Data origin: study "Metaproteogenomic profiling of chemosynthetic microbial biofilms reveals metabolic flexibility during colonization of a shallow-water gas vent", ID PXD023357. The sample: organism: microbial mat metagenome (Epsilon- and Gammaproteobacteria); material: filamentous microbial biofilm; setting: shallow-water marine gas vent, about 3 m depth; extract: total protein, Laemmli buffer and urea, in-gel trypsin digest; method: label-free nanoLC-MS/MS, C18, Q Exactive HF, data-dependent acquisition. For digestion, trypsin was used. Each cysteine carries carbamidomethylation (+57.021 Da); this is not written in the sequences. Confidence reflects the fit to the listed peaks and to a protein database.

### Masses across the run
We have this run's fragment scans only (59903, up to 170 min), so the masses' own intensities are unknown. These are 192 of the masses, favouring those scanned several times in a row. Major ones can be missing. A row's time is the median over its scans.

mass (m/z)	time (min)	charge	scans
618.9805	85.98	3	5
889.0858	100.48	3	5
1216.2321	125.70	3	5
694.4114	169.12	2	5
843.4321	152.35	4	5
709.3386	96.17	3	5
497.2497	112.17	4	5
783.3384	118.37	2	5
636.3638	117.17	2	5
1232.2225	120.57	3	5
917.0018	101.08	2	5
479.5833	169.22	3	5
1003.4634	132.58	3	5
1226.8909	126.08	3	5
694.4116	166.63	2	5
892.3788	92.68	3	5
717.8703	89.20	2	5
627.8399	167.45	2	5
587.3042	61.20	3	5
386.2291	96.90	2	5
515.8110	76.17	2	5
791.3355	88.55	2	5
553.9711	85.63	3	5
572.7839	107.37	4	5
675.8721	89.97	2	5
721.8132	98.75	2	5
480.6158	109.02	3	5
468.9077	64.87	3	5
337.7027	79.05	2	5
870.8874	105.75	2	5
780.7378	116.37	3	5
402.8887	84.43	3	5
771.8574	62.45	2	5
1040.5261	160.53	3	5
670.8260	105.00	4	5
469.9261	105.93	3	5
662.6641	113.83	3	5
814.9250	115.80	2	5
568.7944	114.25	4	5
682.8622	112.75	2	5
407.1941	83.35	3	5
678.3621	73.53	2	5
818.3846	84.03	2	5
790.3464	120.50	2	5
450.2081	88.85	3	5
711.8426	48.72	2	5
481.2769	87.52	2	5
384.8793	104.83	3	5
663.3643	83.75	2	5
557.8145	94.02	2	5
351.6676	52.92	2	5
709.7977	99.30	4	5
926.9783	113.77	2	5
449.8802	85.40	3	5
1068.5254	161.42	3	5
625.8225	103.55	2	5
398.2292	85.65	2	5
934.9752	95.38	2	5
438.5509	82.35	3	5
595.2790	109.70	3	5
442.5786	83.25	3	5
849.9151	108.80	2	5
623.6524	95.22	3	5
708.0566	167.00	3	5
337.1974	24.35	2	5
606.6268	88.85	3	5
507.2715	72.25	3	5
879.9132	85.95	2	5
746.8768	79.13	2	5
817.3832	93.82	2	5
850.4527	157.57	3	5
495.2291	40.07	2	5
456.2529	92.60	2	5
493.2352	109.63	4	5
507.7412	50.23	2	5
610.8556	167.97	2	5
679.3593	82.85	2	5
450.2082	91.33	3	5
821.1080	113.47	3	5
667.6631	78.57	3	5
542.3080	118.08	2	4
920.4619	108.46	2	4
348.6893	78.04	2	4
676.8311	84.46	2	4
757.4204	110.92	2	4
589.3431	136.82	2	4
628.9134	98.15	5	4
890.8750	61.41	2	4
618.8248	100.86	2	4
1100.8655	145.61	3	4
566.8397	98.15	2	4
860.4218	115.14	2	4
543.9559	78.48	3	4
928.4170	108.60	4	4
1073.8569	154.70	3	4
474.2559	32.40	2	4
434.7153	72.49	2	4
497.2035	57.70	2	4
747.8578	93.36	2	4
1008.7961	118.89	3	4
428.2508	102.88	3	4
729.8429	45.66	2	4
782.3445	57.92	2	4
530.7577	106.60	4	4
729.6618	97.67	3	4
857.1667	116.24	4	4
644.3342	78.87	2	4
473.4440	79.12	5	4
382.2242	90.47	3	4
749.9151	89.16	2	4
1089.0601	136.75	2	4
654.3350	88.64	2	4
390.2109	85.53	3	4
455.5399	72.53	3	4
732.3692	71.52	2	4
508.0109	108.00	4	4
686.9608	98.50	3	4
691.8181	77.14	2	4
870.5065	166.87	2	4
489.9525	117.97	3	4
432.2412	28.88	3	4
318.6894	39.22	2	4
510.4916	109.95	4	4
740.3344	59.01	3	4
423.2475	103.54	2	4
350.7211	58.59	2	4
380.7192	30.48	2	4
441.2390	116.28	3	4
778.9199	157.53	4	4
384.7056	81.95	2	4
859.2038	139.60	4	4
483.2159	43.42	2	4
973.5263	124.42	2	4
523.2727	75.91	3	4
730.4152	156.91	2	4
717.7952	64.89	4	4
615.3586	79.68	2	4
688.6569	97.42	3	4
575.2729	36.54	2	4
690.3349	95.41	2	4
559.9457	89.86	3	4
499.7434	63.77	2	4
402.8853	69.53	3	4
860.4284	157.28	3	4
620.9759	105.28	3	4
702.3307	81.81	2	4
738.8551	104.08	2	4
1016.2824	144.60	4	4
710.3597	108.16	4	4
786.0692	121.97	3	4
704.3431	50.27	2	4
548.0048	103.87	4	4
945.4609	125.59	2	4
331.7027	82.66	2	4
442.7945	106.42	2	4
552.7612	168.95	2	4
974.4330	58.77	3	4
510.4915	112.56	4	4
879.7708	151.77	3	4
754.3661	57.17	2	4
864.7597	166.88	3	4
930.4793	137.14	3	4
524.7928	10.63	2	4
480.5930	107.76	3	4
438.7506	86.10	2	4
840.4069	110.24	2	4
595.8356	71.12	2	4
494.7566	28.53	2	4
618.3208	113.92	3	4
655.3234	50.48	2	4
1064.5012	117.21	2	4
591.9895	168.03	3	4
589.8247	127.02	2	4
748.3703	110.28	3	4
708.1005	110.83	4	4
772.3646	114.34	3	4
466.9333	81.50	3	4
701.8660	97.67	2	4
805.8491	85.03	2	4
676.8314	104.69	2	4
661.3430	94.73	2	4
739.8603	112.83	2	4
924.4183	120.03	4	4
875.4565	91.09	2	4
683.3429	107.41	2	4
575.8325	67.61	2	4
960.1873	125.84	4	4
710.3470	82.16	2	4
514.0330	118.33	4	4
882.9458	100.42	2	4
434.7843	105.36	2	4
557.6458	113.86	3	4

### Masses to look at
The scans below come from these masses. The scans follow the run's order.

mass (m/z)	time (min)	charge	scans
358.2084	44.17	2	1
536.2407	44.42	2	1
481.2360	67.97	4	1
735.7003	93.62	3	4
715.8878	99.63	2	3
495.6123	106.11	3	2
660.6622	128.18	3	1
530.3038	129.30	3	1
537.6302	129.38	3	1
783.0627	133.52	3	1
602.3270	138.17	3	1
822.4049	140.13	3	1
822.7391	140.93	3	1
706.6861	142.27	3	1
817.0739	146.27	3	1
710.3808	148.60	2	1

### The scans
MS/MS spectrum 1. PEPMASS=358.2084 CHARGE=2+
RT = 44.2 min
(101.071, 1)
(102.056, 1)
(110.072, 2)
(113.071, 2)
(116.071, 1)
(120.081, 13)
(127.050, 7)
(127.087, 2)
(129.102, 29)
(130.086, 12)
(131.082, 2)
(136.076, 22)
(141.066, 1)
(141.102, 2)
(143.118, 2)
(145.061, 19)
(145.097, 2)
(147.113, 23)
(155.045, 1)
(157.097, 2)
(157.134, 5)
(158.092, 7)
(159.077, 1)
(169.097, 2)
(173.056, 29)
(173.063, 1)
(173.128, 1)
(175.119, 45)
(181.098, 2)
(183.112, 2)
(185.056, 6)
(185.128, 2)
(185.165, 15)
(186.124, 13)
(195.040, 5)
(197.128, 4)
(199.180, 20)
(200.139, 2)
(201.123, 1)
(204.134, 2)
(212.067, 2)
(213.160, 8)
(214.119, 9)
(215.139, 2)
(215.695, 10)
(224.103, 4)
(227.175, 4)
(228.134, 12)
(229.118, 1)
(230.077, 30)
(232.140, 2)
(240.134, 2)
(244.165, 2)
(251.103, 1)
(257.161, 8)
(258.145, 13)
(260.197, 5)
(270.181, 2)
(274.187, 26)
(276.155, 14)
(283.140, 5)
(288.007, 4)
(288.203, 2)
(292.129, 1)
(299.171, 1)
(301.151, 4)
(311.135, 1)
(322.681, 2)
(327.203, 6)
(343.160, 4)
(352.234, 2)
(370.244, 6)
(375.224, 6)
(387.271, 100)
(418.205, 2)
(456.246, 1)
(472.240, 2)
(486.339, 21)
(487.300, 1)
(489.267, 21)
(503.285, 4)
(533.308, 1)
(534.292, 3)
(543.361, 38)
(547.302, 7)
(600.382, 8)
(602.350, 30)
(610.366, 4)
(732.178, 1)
Identified fragments: 129.102 (int GV-CO) | 145.061 (a2) | 155.045 (b2-H2O) | 157.097 (int GV) | 158.092 (y1-NH3) | 173.056 (b2) | 175.119 (y1) | 185.165 (int VL-CO) | 212.067 (b3-H2O) | 213.160 (int VL) | 214.119 (int GGV) | 230.077 (b3) | 257.161 (y2-NH3) | 270.181 (int GVL) | 274.187 (y2) | 311.135 (b4-H2O) | 327.203 (int GGVL) | 370.244 (y3-NH3) | 387.271 (y3) | 486.339 (y4) | 543.361 (y5) | 600.382 (y6)
Sequences that fit: {"DGGVLVR": 0.99}

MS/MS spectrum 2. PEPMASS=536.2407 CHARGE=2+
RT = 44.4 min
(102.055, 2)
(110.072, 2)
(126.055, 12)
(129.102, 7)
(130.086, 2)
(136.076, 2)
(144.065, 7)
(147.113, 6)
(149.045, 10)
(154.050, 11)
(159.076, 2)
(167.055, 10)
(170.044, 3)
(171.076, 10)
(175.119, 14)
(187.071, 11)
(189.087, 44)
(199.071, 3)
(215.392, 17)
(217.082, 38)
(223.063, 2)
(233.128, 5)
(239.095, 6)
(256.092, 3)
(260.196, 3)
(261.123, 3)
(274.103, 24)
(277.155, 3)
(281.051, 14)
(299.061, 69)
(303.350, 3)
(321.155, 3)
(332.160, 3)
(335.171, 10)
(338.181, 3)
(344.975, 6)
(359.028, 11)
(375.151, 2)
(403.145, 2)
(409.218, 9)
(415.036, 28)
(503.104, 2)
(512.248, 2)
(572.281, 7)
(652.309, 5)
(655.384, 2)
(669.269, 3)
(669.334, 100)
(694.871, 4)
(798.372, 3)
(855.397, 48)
Identified fragments: 102.055 (immonium E) | 136.076 (immonium Y) | 159.076 (int EG-CO) | 175.119 (y1) | 187.071 (int EG) | 189.087 (a2) | 199.071 (b2-H2O) | 217.082 (b2) | 233.128 (int PY-CO) | 256.092 (b3-H2O) | 261.123 (int PY) | 274.103 (b3) | 321.155 (y2-NH3) | 332.160 (int PYA) | 335.171 (y5^2) | 338.181 (y2) | 375.151 (a4) | 403.145 (b4) | 409.218 (y3) | 572.281 (y4) | 652.309 (y5-NH3) | 669.334 (y5) | 798.372 (y6) | 855.397 (y7)
Sequences that fit: {"SEGEPYAYR": 0.99}

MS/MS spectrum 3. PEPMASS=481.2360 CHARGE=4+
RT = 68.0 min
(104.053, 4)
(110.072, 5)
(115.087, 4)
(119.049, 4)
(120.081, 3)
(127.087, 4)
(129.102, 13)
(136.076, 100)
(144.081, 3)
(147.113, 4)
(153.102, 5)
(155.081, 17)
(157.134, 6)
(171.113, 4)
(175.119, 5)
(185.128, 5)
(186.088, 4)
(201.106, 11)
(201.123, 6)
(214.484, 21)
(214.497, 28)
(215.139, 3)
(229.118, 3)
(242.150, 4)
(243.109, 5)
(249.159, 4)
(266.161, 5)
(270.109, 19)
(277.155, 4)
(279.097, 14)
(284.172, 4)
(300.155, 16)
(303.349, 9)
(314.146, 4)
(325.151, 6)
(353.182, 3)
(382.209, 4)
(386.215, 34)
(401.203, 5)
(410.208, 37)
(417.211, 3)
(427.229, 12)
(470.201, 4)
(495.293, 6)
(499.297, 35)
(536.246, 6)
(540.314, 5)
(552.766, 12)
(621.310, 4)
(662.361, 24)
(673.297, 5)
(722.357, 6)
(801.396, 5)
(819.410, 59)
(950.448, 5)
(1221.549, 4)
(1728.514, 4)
Identified fragments: 104.053 (immonium M) | 110.072 (immonium H) | 127.087 (int GP-CO) | 129.102 (y1-H2O) | 136.076 (immonium Y) | 147.113 (y1) | 155.081 (int GP) | 157.134 (a2) | 171.113 (int GL) | 185.128 (b2) | 186.088 (int GQ) | 242.150 (b3) | 243.109 (int GQG) | 249.159 (int LY-CO) | 266.161 (y2-H2O) | 270.109 (int DGP) | 277.155 (int LY) | 279.097 (int YD) | 284.172 (y2) | 314.146 (int AGQG) | 353.182 (b4-NH3) | 401.203 (y7-H2O^2) | 410.208 (y7^2) | 427.229 (b5) | 536.246 (int PTEAH) | 540.314 (b6) | 552.766 (y10^2) | 621.310 (y5) | 722.357 (y6) | 801.396 (y7-H2O) | 819.410 (y7) | 950.448 (y8)
Sequences that fit: {"LAGQGLYDGPMPTEAHHK": 0.99}

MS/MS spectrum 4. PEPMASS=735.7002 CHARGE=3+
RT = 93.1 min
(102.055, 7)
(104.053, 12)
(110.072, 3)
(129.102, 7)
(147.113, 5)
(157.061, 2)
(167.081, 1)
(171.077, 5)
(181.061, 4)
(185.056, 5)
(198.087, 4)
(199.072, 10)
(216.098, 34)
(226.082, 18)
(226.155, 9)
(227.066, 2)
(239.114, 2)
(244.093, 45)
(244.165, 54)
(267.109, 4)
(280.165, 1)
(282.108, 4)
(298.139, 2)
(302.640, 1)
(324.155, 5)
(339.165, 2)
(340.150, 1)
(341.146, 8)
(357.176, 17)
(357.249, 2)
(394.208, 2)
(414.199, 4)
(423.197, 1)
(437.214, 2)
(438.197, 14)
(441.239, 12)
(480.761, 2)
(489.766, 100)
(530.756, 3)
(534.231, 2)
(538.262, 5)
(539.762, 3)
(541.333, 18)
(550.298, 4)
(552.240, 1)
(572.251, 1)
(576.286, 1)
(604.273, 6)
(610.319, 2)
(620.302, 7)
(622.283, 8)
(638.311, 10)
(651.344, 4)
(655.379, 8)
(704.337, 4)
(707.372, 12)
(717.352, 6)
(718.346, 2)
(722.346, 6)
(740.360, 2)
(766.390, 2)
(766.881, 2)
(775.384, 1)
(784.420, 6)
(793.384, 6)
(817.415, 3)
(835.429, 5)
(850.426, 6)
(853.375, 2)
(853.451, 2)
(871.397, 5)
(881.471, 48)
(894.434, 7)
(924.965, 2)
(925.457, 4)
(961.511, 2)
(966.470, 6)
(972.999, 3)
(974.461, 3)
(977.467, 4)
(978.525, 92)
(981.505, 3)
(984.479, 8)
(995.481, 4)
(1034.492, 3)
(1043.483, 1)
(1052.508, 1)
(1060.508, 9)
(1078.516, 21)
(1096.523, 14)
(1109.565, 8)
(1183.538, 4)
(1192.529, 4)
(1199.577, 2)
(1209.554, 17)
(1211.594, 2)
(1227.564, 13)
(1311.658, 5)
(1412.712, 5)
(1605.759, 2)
Identified fragments: 102.055 (immonium E) | 104.053 (immonium M) | 110.072 (immonium H) | 129.102 (y1-H2O) | 147.113 (y1) | 216.098 (a2) | 226.082 (b2-H2O) | 226.155 (y2-H2O) | 227.066 (b2-NH3) | 239.114 (int HT) | 244.093 (b2) | 244.165 (y2) | 267.109 (int EH) | 324.155 (int PPE) | 339.165 (b3-H2O) | 340.150 (b3-NH3) | 341.146 (int PEN) | 357.176 (b3) | 357.249 (y3) | 414.199 (b4) | 437.214 (int GIEH) | 438.197 (int PPEN) | 441.239 (y8^2) | 480.761 (y9-H2O^2) | 489.766 (y9^2) | 539.762 (b10-H2O^2) | 541.333 (y5) | 622.283 (int PPENPS) | 638.311 (b6-H2O) | 655.379 (y6) | 766.390 (y14-H2O^2) | 766.881 (y14-NH3^2) | 775.384 (y14^2) | 784.420 (y7) | 793.384 (b7) | 881.471 (y8) | 894.434 (b8) | 924.965 (y17^2) | 972.999 (y18-NH3^2) | 977.467 (b9-H2O) | 978.525 (y9) | 981.505 (y18^2) | 995.481 (b9) | 1078.516 (b10-H2O) | 1096.523 (b10) | 1109.565 (y10) | 1199.577 (a11) | 1209.554 (b11-H2O) | 1227.564 (b11) | 1311.658 (y12) | 1412.712 (y13)
Sequences that fit: {"NELGIEHTTTMPPENPSLPK": 0.99}

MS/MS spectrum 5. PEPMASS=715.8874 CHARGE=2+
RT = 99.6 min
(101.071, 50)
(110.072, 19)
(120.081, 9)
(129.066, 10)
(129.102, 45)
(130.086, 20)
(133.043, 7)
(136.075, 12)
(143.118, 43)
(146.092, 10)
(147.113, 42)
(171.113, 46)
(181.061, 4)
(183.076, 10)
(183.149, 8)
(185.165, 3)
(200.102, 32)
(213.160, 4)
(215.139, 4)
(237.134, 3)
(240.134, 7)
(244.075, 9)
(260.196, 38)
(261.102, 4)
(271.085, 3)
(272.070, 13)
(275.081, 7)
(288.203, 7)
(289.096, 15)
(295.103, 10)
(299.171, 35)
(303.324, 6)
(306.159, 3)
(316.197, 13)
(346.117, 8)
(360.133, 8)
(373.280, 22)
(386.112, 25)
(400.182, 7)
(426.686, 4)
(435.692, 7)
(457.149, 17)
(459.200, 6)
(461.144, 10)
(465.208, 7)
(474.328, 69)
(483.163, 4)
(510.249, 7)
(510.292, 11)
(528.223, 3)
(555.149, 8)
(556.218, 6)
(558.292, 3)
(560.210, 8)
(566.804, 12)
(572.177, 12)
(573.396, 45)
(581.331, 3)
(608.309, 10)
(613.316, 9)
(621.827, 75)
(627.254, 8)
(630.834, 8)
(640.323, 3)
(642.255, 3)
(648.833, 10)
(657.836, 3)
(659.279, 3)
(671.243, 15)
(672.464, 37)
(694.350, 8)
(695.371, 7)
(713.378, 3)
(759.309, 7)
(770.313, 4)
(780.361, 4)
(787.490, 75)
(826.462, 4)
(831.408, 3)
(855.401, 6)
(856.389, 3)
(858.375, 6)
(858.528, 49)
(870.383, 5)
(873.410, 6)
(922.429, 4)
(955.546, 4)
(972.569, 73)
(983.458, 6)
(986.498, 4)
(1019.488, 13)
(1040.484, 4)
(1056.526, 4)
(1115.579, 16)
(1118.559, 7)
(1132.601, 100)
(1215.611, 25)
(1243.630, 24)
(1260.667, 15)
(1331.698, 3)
Identified fragments: 101.071 (immonium Q) | 129.102 (y1-H2O) | 130.086 (y1-NH3) | 133.043 (immonium C(cam)) | 143.118 (a2) | 147.113 (y1) | 171.113 (b2) | 200.102 (int AQ) | 215.139 (int TL) | 260.196 (y2) | 261.102 (int QC-CO) | 275.081 (int CN) | 289.096 (int QC) | 299.171 (b3) | 346.117 (int CNA) | 360.133 (int AQC) | 373.280 (y3) | 400.182 (int NADV) | 459.200 (b4) | 461.144 (int CNAD) | 474.328 (y4) | 556.218 (b5-NH3) | 558.292 (y10-NH3^2) | 566.804 (y10^2) | 573.396 (y5) | 621.827 (y11-H2O^2) | 627.254 (b6-NH3) | 630.834 (y11^2) | 657.836 (y12-NH3^2) | 672.464 (y6) | 759.309 (b7) | 787.490 (y7) | 858.375 (b8) | 858.528 (y8) | 955.546 (y9-NH3) | 972.569 (y9) | 1040.484 (b10-H2O) | 1115.579 (y10-NH3) | 1132.601 (y10) | 1243.630 (y11-NH3) | 1260.667 (y11) | 1331.698 (y12)
Sequences that fit: {"VAQCNADVVTLIK": 0.99}

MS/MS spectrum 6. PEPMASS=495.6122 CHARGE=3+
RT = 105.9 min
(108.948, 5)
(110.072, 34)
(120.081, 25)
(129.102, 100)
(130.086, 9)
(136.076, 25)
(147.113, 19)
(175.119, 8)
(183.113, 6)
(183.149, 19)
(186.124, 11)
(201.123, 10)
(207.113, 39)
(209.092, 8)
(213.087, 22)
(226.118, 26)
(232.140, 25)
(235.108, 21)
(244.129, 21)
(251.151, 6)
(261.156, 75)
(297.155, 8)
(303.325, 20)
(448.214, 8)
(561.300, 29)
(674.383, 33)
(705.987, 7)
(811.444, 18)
Identified fragments: 110.072 (immonium H) | 120.081 (immonium F) | 175.119 (y1) | 186.124 (b2) | 232.140 (y2) | 297.155 (b3-H2O) | 448.214 (y4) | 561.300 (b5) | 674.383 (b6) | 811.444 (b7)
Sequences that fit: {"GKEVFLHLITDGR": 0.99}

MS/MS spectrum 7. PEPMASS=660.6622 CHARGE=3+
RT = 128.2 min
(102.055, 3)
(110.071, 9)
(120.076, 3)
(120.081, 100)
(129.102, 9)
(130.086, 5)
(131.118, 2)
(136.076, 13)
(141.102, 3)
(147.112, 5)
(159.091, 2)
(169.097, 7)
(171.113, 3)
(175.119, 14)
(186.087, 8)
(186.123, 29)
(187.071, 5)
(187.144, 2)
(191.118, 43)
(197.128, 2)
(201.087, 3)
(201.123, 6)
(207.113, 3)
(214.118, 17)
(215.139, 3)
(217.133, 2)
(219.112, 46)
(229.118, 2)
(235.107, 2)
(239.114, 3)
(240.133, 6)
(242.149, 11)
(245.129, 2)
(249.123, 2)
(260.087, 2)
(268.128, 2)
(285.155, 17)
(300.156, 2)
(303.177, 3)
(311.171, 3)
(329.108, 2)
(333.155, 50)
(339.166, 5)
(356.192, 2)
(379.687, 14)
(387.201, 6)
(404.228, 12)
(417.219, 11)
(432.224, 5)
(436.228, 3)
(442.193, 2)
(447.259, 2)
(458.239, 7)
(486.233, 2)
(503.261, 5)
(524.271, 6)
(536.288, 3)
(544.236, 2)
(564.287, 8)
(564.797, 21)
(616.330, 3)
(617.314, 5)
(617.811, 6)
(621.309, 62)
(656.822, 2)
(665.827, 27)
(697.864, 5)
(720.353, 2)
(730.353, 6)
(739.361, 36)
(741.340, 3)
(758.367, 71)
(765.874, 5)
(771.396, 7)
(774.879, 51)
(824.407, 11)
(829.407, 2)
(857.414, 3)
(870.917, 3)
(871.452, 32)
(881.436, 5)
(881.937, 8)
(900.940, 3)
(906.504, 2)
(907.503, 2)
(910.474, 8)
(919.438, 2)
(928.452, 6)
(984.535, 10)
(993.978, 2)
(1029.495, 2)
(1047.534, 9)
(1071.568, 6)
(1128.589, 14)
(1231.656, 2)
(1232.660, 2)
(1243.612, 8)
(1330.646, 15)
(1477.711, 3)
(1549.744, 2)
Identified fragments: 110.071 (immonium H) | 120.081 (immonium F) | 171.113 (int VA) | 175.119 (y1) | 186.087 (int AN) | 186.123 (int NV-CO) | 191.118 (a2) | 201.123 (int SL) | 207.113 (int FS-CO) | 214.118 (int NV) | 219.112 (b2) | 235.107 (int FS) | 260.087 (int SDG) | 285.155 (int ANV) | 303.177 (y2) | 333.155 (b3) | 356.192 (int ANVA) | 379.687 (y6^2) | 404.228 (a4) | 417.219 (y3) | 432.224 (b4) | 436.228 (y7^2) | 486.233 (b5-NH3) | 503.261 (b5) | 536.288 (y9^2) | 564.287 (y4) | 564.797 (y10^2) | 621.309 (y5) | 656.822 (y12-H2O^2) | 665.827 (y12^2) | 730.353 (y13-H2O^2) | 739.361 (y13^2) | 741.340 (y6-NH3) | 758.367 (y6) | 765.874 (y14-H2O^2) | 774.879 (y14^2) | 824.407 (y15^2) | 871.452 (y7) | 881.436 (y16^2) | 881.937 (y16^2 isotope) | 984.535 (y8) | 1071.568 (y9) | 1128.589 (y10) | 1243.612 (y11) | 1330.646 (y12) | 1477.711 (y13)
Sequences that fit: {"FANVAFSDGSLLHGFNQR": 0.99}

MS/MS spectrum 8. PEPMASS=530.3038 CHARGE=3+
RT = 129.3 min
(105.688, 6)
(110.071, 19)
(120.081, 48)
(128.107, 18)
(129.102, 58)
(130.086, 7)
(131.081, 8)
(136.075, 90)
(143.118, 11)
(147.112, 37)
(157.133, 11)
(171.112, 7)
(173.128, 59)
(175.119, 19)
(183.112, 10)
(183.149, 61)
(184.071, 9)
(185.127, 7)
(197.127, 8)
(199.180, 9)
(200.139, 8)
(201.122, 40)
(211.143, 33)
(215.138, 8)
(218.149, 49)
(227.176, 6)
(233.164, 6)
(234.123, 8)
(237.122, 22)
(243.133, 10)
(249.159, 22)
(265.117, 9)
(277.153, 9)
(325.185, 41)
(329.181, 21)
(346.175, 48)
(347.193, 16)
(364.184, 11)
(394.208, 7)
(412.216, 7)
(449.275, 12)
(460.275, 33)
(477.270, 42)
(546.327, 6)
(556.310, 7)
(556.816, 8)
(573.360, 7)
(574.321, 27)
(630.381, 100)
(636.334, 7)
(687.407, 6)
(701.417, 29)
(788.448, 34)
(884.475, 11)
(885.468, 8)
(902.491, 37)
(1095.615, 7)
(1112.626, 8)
Identified fragments: 129.102 (y1-H2O) | 130.086 (y1-NH3) | 136.075 (immonium Y) | 143.118 (int GL-CO) | 147.112 (y1) | 171.112 (int GL) | 173.128 (a2) | 183.112 (b2-H2O) | 183.149 (int LP-CO) | 199.180 (int LI-CO) | 200.139 (y2-H2O) | 201.122 (b2) | 211.143 (int LP) | 215.138 (int IE-CO) | 218.149 (y2) | 227.176 (int LI) | 237.122 (int TY-CO) | 243.133 (int IE) | 249.159 (int YL-CO) | 265.117 (int TY) | 277.153 (int YL) | 325.185 (int PIN) | 329.181 (y3-H2O) | 346.175 (b3-H2O) | 347.193 (y3) | 364.184 (b3) | 412.216 (int PINS) | 449.275 (a4) | 460.275 (y4) | 477.270 (b4) | 546.327 (a5) | 556.310 (b5-H2O) | 556.816 (y11^2) | 573.360 (y5) | 574.321 (b5) | 630.381 (y6) | 687.407 (b6) | 701.417 (y7) | 788.448 (y8) | 884.475 (y9-H2O) | 885.468 (y9-NH3) | 902.491 (y9) | 1112.626 (y11)
Sequences that fit: {"VTYLPINSAGLIEAK": 0.99}

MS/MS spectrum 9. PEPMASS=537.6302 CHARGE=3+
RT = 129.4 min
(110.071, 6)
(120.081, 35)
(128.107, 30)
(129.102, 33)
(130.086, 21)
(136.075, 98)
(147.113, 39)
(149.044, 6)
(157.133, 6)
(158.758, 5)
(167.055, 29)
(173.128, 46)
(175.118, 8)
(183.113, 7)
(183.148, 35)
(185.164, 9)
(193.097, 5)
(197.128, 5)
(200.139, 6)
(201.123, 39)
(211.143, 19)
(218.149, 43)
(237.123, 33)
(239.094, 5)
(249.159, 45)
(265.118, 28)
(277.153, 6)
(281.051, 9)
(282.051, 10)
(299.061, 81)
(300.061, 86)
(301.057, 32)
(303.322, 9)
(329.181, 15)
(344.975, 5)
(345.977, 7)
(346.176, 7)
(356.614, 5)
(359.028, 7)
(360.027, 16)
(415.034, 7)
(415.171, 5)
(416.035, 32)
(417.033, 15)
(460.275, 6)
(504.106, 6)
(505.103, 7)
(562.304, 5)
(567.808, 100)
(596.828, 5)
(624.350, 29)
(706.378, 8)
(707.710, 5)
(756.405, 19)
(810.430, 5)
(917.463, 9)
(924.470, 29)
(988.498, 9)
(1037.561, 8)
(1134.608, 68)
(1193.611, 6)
Against scan 8, this peptide measures about 21.98 Da heavier. Recurring here: that scan's b2, y1 and y2. Shifted by that mass, divided by the ion's charge: scan 8's y8 to 810.430, y9 to 924.470, y11 to 1134.608, y11^2 to 567.808.
Identified fragments: 129.102 (y1-H2O) | 130.086 (y1-NH3) | 136.075 (immonium Y) | 147.113 (y1) | 173.128 (a2) | 183.113 (b2-H2O) | 183.148 (int LP-CO) | 200.139 (y2-H2O) | 201.123 (b2) | 211.143 (int LP) | 218.149 (y2) | 237.123 (int TY-CO) | 249.159 (int YL-CO) | 265.118 (int TY) | 277.153 (int YL) | 329.181 (int SAGL) | 346.176 (b3-H2O) | 567.808 (y11^2) | 624.350 (y12^2) | 706.378 (y7-NH3) | 756.405 (y14^2) | 810.430 (y8) | 924.470 (y9) | 1037.561 (y10) | 1134.608 (y11)
Sequences that fit: {"VTYLPINSAGLIEAK plus a sodium ion in place of a proton (+21.982 Da), site not determined": 0.90}

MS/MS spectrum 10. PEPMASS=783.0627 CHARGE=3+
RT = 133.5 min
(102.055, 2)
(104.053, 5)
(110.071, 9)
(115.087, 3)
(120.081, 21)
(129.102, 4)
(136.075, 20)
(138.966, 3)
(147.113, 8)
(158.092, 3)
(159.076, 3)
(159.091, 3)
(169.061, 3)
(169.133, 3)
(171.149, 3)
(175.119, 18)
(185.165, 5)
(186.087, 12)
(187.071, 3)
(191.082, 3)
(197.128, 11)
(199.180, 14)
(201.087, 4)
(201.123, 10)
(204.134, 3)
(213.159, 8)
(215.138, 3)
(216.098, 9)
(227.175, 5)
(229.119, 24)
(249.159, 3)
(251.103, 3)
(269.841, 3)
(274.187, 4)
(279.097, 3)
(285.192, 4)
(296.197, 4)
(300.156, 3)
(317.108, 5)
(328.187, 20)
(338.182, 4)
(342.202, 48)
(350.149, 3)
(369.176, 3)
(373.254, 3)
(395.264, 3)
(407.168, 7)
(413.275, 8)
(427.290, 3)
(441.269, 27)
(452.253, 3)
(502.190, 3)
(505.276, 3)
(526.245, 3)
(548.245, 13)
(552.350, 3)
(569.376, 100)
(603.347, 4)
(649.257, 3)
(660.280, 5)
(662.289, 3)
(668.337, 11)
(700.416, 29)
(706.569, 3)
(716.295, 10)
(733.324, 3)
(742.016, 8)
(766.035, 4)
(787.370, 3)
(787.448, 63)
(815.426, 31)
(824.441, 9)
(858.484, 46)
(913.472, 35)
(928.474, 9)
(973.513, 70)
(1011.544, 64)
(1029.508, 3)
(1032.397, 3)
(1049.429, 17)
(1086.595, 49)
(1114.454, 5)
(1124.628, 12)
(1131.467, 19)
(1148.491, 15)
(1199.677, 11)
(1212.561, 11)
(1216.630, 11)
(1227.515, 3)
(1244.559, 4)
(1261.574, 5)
Identified fragments: -
Sequences that fit: no peptide assigned

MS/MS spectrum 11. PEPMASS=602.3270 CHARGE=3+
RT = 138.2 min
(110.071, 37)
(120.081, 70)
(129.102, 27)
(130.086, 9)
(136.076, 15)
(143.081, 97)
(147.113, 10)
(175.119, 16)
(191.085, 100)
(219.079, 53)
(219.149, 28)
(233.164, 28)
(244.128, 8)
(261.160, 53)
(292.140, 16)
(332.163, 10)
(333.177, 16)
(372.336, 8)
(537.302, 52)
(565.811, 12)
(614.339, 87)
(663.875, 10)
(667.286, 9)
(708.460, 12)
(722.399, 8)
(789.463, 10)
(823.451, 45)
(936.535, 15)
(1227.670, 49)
Identified fragments: 110.071 (immonium H) | 120.081 (immonium F) | 129.102 (y1-H2O) | 130.086 (y1-NH3) | 136.076 (immonium Y) | 147.113 (y1) | 191.085 (a2) | 219.079 (b2) | 233.164 (int LF-CO) | 261.160 (int LF) | 292.140 (int PGH) | 332.163 (b3) | 333.177 (y3) | 537.302 (y9^2) | 565.811 (y10^2) | 614.339 (y11^2) | 663.875 (y12^2) | 722.399 (y6) | 823.451 (y7) | 936.535 (y8) | 1227.670 (y11)
Sequences that fit: {"SMLFVPGHITLYLGEK": 0.99}

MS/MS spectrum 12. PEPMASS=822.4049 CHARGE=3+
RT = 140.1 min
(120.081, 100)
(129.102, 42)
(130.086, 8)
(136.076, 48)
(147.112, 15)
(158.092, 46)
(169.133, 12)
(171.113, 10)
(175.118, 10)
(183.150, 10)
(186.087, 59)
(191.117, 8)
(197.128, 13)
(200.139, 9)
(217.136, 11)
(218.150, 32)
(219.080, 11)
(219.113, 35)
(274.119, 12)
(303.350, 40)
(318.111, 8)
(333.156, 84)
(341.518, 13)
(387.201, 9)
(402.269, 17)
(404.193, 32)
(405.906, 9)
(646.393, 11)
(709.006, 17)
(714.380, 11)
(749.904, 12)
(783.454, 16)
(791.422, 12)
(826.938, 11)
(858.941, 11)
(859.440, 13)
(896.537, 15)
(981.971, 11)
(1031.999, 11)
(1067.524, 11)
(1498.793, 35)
Identified fragments: 120.081 (immonium F) | 129.102 (y1-H2O) | 130.086 (y1-NH3) | 147.112 (y1) | 158.092 (a2) | 171.113 (int AV) | 186.087 (b2) | 191.117 (int AF-CO) | 200.139 (y2-H2O) | 218.150 (y2) | 219.080 (int AM[+15.9949]) | 219.113 (int AF) | 318.111 (int DMA) | 333.156 (b3) | 402.269 (y4) | 404.193 (b4) | 646.393 (y6) | 749.904 (y15^2) | 783.454 (y7) | 826.938 (y17-CH4SO^2) | 858.941 (y17^2) | 859.440 (y17^2 isotope) | 896.537 (y8) | 981.971 (y19^2) | 1498.793 (y15)
Sequences that fit: {"NAFAVDMAM[+15.9949]GGSSNTVLHMLAIAK": 0.80, "NAFAVDM[+15.9949]AMGGSSNTVLHMLAIAK": 0.20}
Positional isomers that this scan does not fully resolve.

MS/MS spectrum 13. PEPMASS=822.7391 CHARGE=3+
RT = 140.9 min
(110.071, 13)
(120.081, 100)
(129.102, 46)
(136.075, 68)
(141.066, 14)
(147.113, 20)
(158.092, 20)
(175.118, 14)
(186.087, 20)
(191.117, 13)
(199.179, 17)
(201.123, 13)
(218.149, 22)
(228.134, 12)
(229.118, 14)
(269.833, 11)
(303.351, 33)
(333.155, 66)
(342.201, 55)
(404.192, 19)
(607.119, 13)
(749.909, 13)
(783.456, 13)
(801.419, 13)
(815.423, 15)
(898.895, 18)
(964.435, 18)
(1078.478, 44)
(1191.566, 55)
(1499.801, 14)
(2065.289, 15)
Identified fragments: 110.071 (immonium H) | 120.081 (immonium F) | 129.102 (y1-H2O) | 147.113 (y1) | 158.092 (a2) | 186.087 (b2) | 201.123 (y2-NH3) | 218.149 (y2) | 333.155 (b3) | 404.192 (b4) | 749.909 (y15^2) | 783.456 (y7) | 815.423 (y16^2)
Sequences that fit: {"NAFAVDM[+15.9949]AMGGSSNTVLHMLAIAK selected as M+1": 0.80, "NAFAVDMAM[+15.9949]GGSSNTVLHMLAIAK selected as M+1": 0.10}
Positional isomers that this scan does not fully resolve.

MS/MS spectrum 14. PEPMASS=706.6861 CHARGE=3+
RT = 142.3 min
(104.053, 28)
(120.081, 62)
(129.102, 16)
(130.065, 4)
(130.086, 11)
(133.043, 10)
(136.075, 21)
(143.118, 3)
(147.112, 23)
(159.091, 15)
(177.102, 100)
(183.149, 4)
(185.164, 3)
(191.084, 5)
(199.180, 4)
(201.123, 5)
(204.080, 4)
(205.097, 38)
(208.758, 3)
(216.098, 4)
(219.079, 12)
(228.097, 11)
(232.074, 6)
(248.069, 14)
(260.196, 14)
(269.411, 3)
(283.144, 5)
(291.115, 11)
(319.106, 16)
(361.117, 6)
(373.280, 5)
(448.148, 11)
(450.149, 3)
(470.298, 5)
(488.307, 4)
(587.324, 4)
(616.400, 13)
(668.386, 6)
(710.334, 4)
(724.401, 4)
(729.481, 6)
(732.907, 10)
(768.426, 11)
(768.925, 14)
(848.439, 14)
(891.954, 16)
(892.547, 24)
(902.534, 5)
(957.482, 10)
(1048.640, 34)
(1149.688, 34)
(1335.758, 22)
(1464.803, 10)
Identified fragments: -
Sequences that fit: no peptide assigned

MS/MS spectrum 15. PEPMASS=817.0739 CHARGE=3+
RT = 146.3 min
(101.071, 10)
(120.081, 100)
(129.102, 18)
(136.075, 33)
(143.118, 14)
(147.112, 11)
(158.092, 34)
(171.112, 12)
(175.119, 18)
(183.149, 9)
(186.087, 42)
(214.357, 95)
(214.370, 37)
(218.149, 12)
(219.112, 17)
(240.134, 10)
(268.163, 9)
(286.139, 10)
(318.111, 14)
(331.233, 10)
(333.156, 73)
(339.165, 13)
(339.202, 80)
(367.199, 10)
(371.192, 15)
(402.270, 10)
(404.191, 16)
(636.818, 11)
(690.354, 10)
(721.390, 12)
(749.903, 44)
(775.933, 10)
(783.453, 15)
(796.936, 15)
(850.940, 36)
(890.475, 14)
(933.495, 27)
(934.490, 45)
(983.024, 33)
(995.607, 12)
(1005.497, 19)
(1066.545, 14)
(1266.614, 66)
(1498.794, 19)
Identified fragments: 120.081 (immonium F) | 129.102 (y1-H2O) | 147.112 (y1) | 158.092 (a2) | 186.087 (b2) | 218.149 (y2) | 286.139 (int AVD) | 318.111 (int DMA) | 331.233 (y3) | 333.156 (b3) | 402.270 (y4) | 404.191 (b4) | 721.390 (y14^2) | 749.903 (y15^2) | 783.453 (y7) | 850.940 (y17^2) | 995.607 (y9) | 1498.794 (y15)
Sequences that fit: {"NAFAVDMAMGGSSNTVLHMLAIAK": 0.99}

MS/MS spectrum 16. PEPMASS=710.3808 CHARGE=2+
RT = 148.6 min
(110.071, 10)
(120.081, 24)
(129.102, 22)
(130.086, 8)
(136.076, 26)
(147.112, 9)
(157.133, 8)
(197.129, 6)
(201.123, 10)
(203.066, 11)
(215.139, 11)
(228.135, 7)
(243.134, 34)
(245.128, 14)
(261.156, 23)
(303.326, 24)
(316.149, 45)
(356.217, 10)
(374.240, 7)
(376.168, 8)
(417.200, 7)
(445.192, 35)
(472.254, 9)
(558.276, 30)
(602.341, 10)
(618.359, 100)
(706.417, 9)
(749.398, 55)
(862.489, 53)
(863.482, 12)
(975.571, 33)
Identified fragments: 120.081 (immonium F) | 129.102 (y1-H2O) | 130.086 (y1-NH3) | 147.112 (y1) | 203.066 (b2) | 215.139 (int LE-CO) | 228.135 (int LN) | 243.134 (int LE) | 245.128 (int PF) | 261.156 (y2) | 316.149 (b3) | 356.217 (int LEI) | 374.240 (y3) | 376.168 (int MPF) | 417.200 (a4) | 445.192 (b4) | 472.254 (int PFLN) | 558.276 (b5) | 618.359 (y5) | 749.398 (y6) | 862.489 (y7) | 975.571 (y8)
Sequences that fit: {"SDLEILMPFLNK": 0.99}

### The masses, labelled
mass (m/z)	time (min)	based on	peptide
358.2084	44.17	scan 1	DGGVLVR
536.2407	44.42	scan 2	SEGEPYAYR
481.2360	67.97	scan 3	LAGQGLYDGPMPTEAHHK
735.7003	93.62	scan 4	NELGIEHTTTMPPENPSLPK
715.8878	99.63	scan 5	VAQCNADVVTLIK
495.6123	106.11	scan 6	GKEVFLHLITDGR
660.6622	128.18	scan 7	FANVAFSDGSLLHGFNQR
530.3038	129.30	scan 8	VTYLPINSAGLIEAK
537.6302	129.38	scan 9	VTYLPINSAGLIEAK plus a sodium ion in place of a proton (+21.982 Da), site not determined
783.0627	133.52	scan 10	unknown
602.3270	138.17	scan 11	SMLFVPGHITLYLGEK
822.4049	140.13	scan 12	NAFAVDMAM[+15.9949]GGSSNTVLHMLAIAK (site uncertain)
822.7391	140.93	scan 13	NAFAVDM[+15.9949]AMGGSSNTVLHMLAIAK selected as M+1 (site uncertain)
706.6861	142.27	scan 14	unknown
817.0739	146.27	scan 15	NAFAVDMAMGGSSNTVLHMLAIAK
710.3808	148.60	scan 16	SDLEILMPFLNK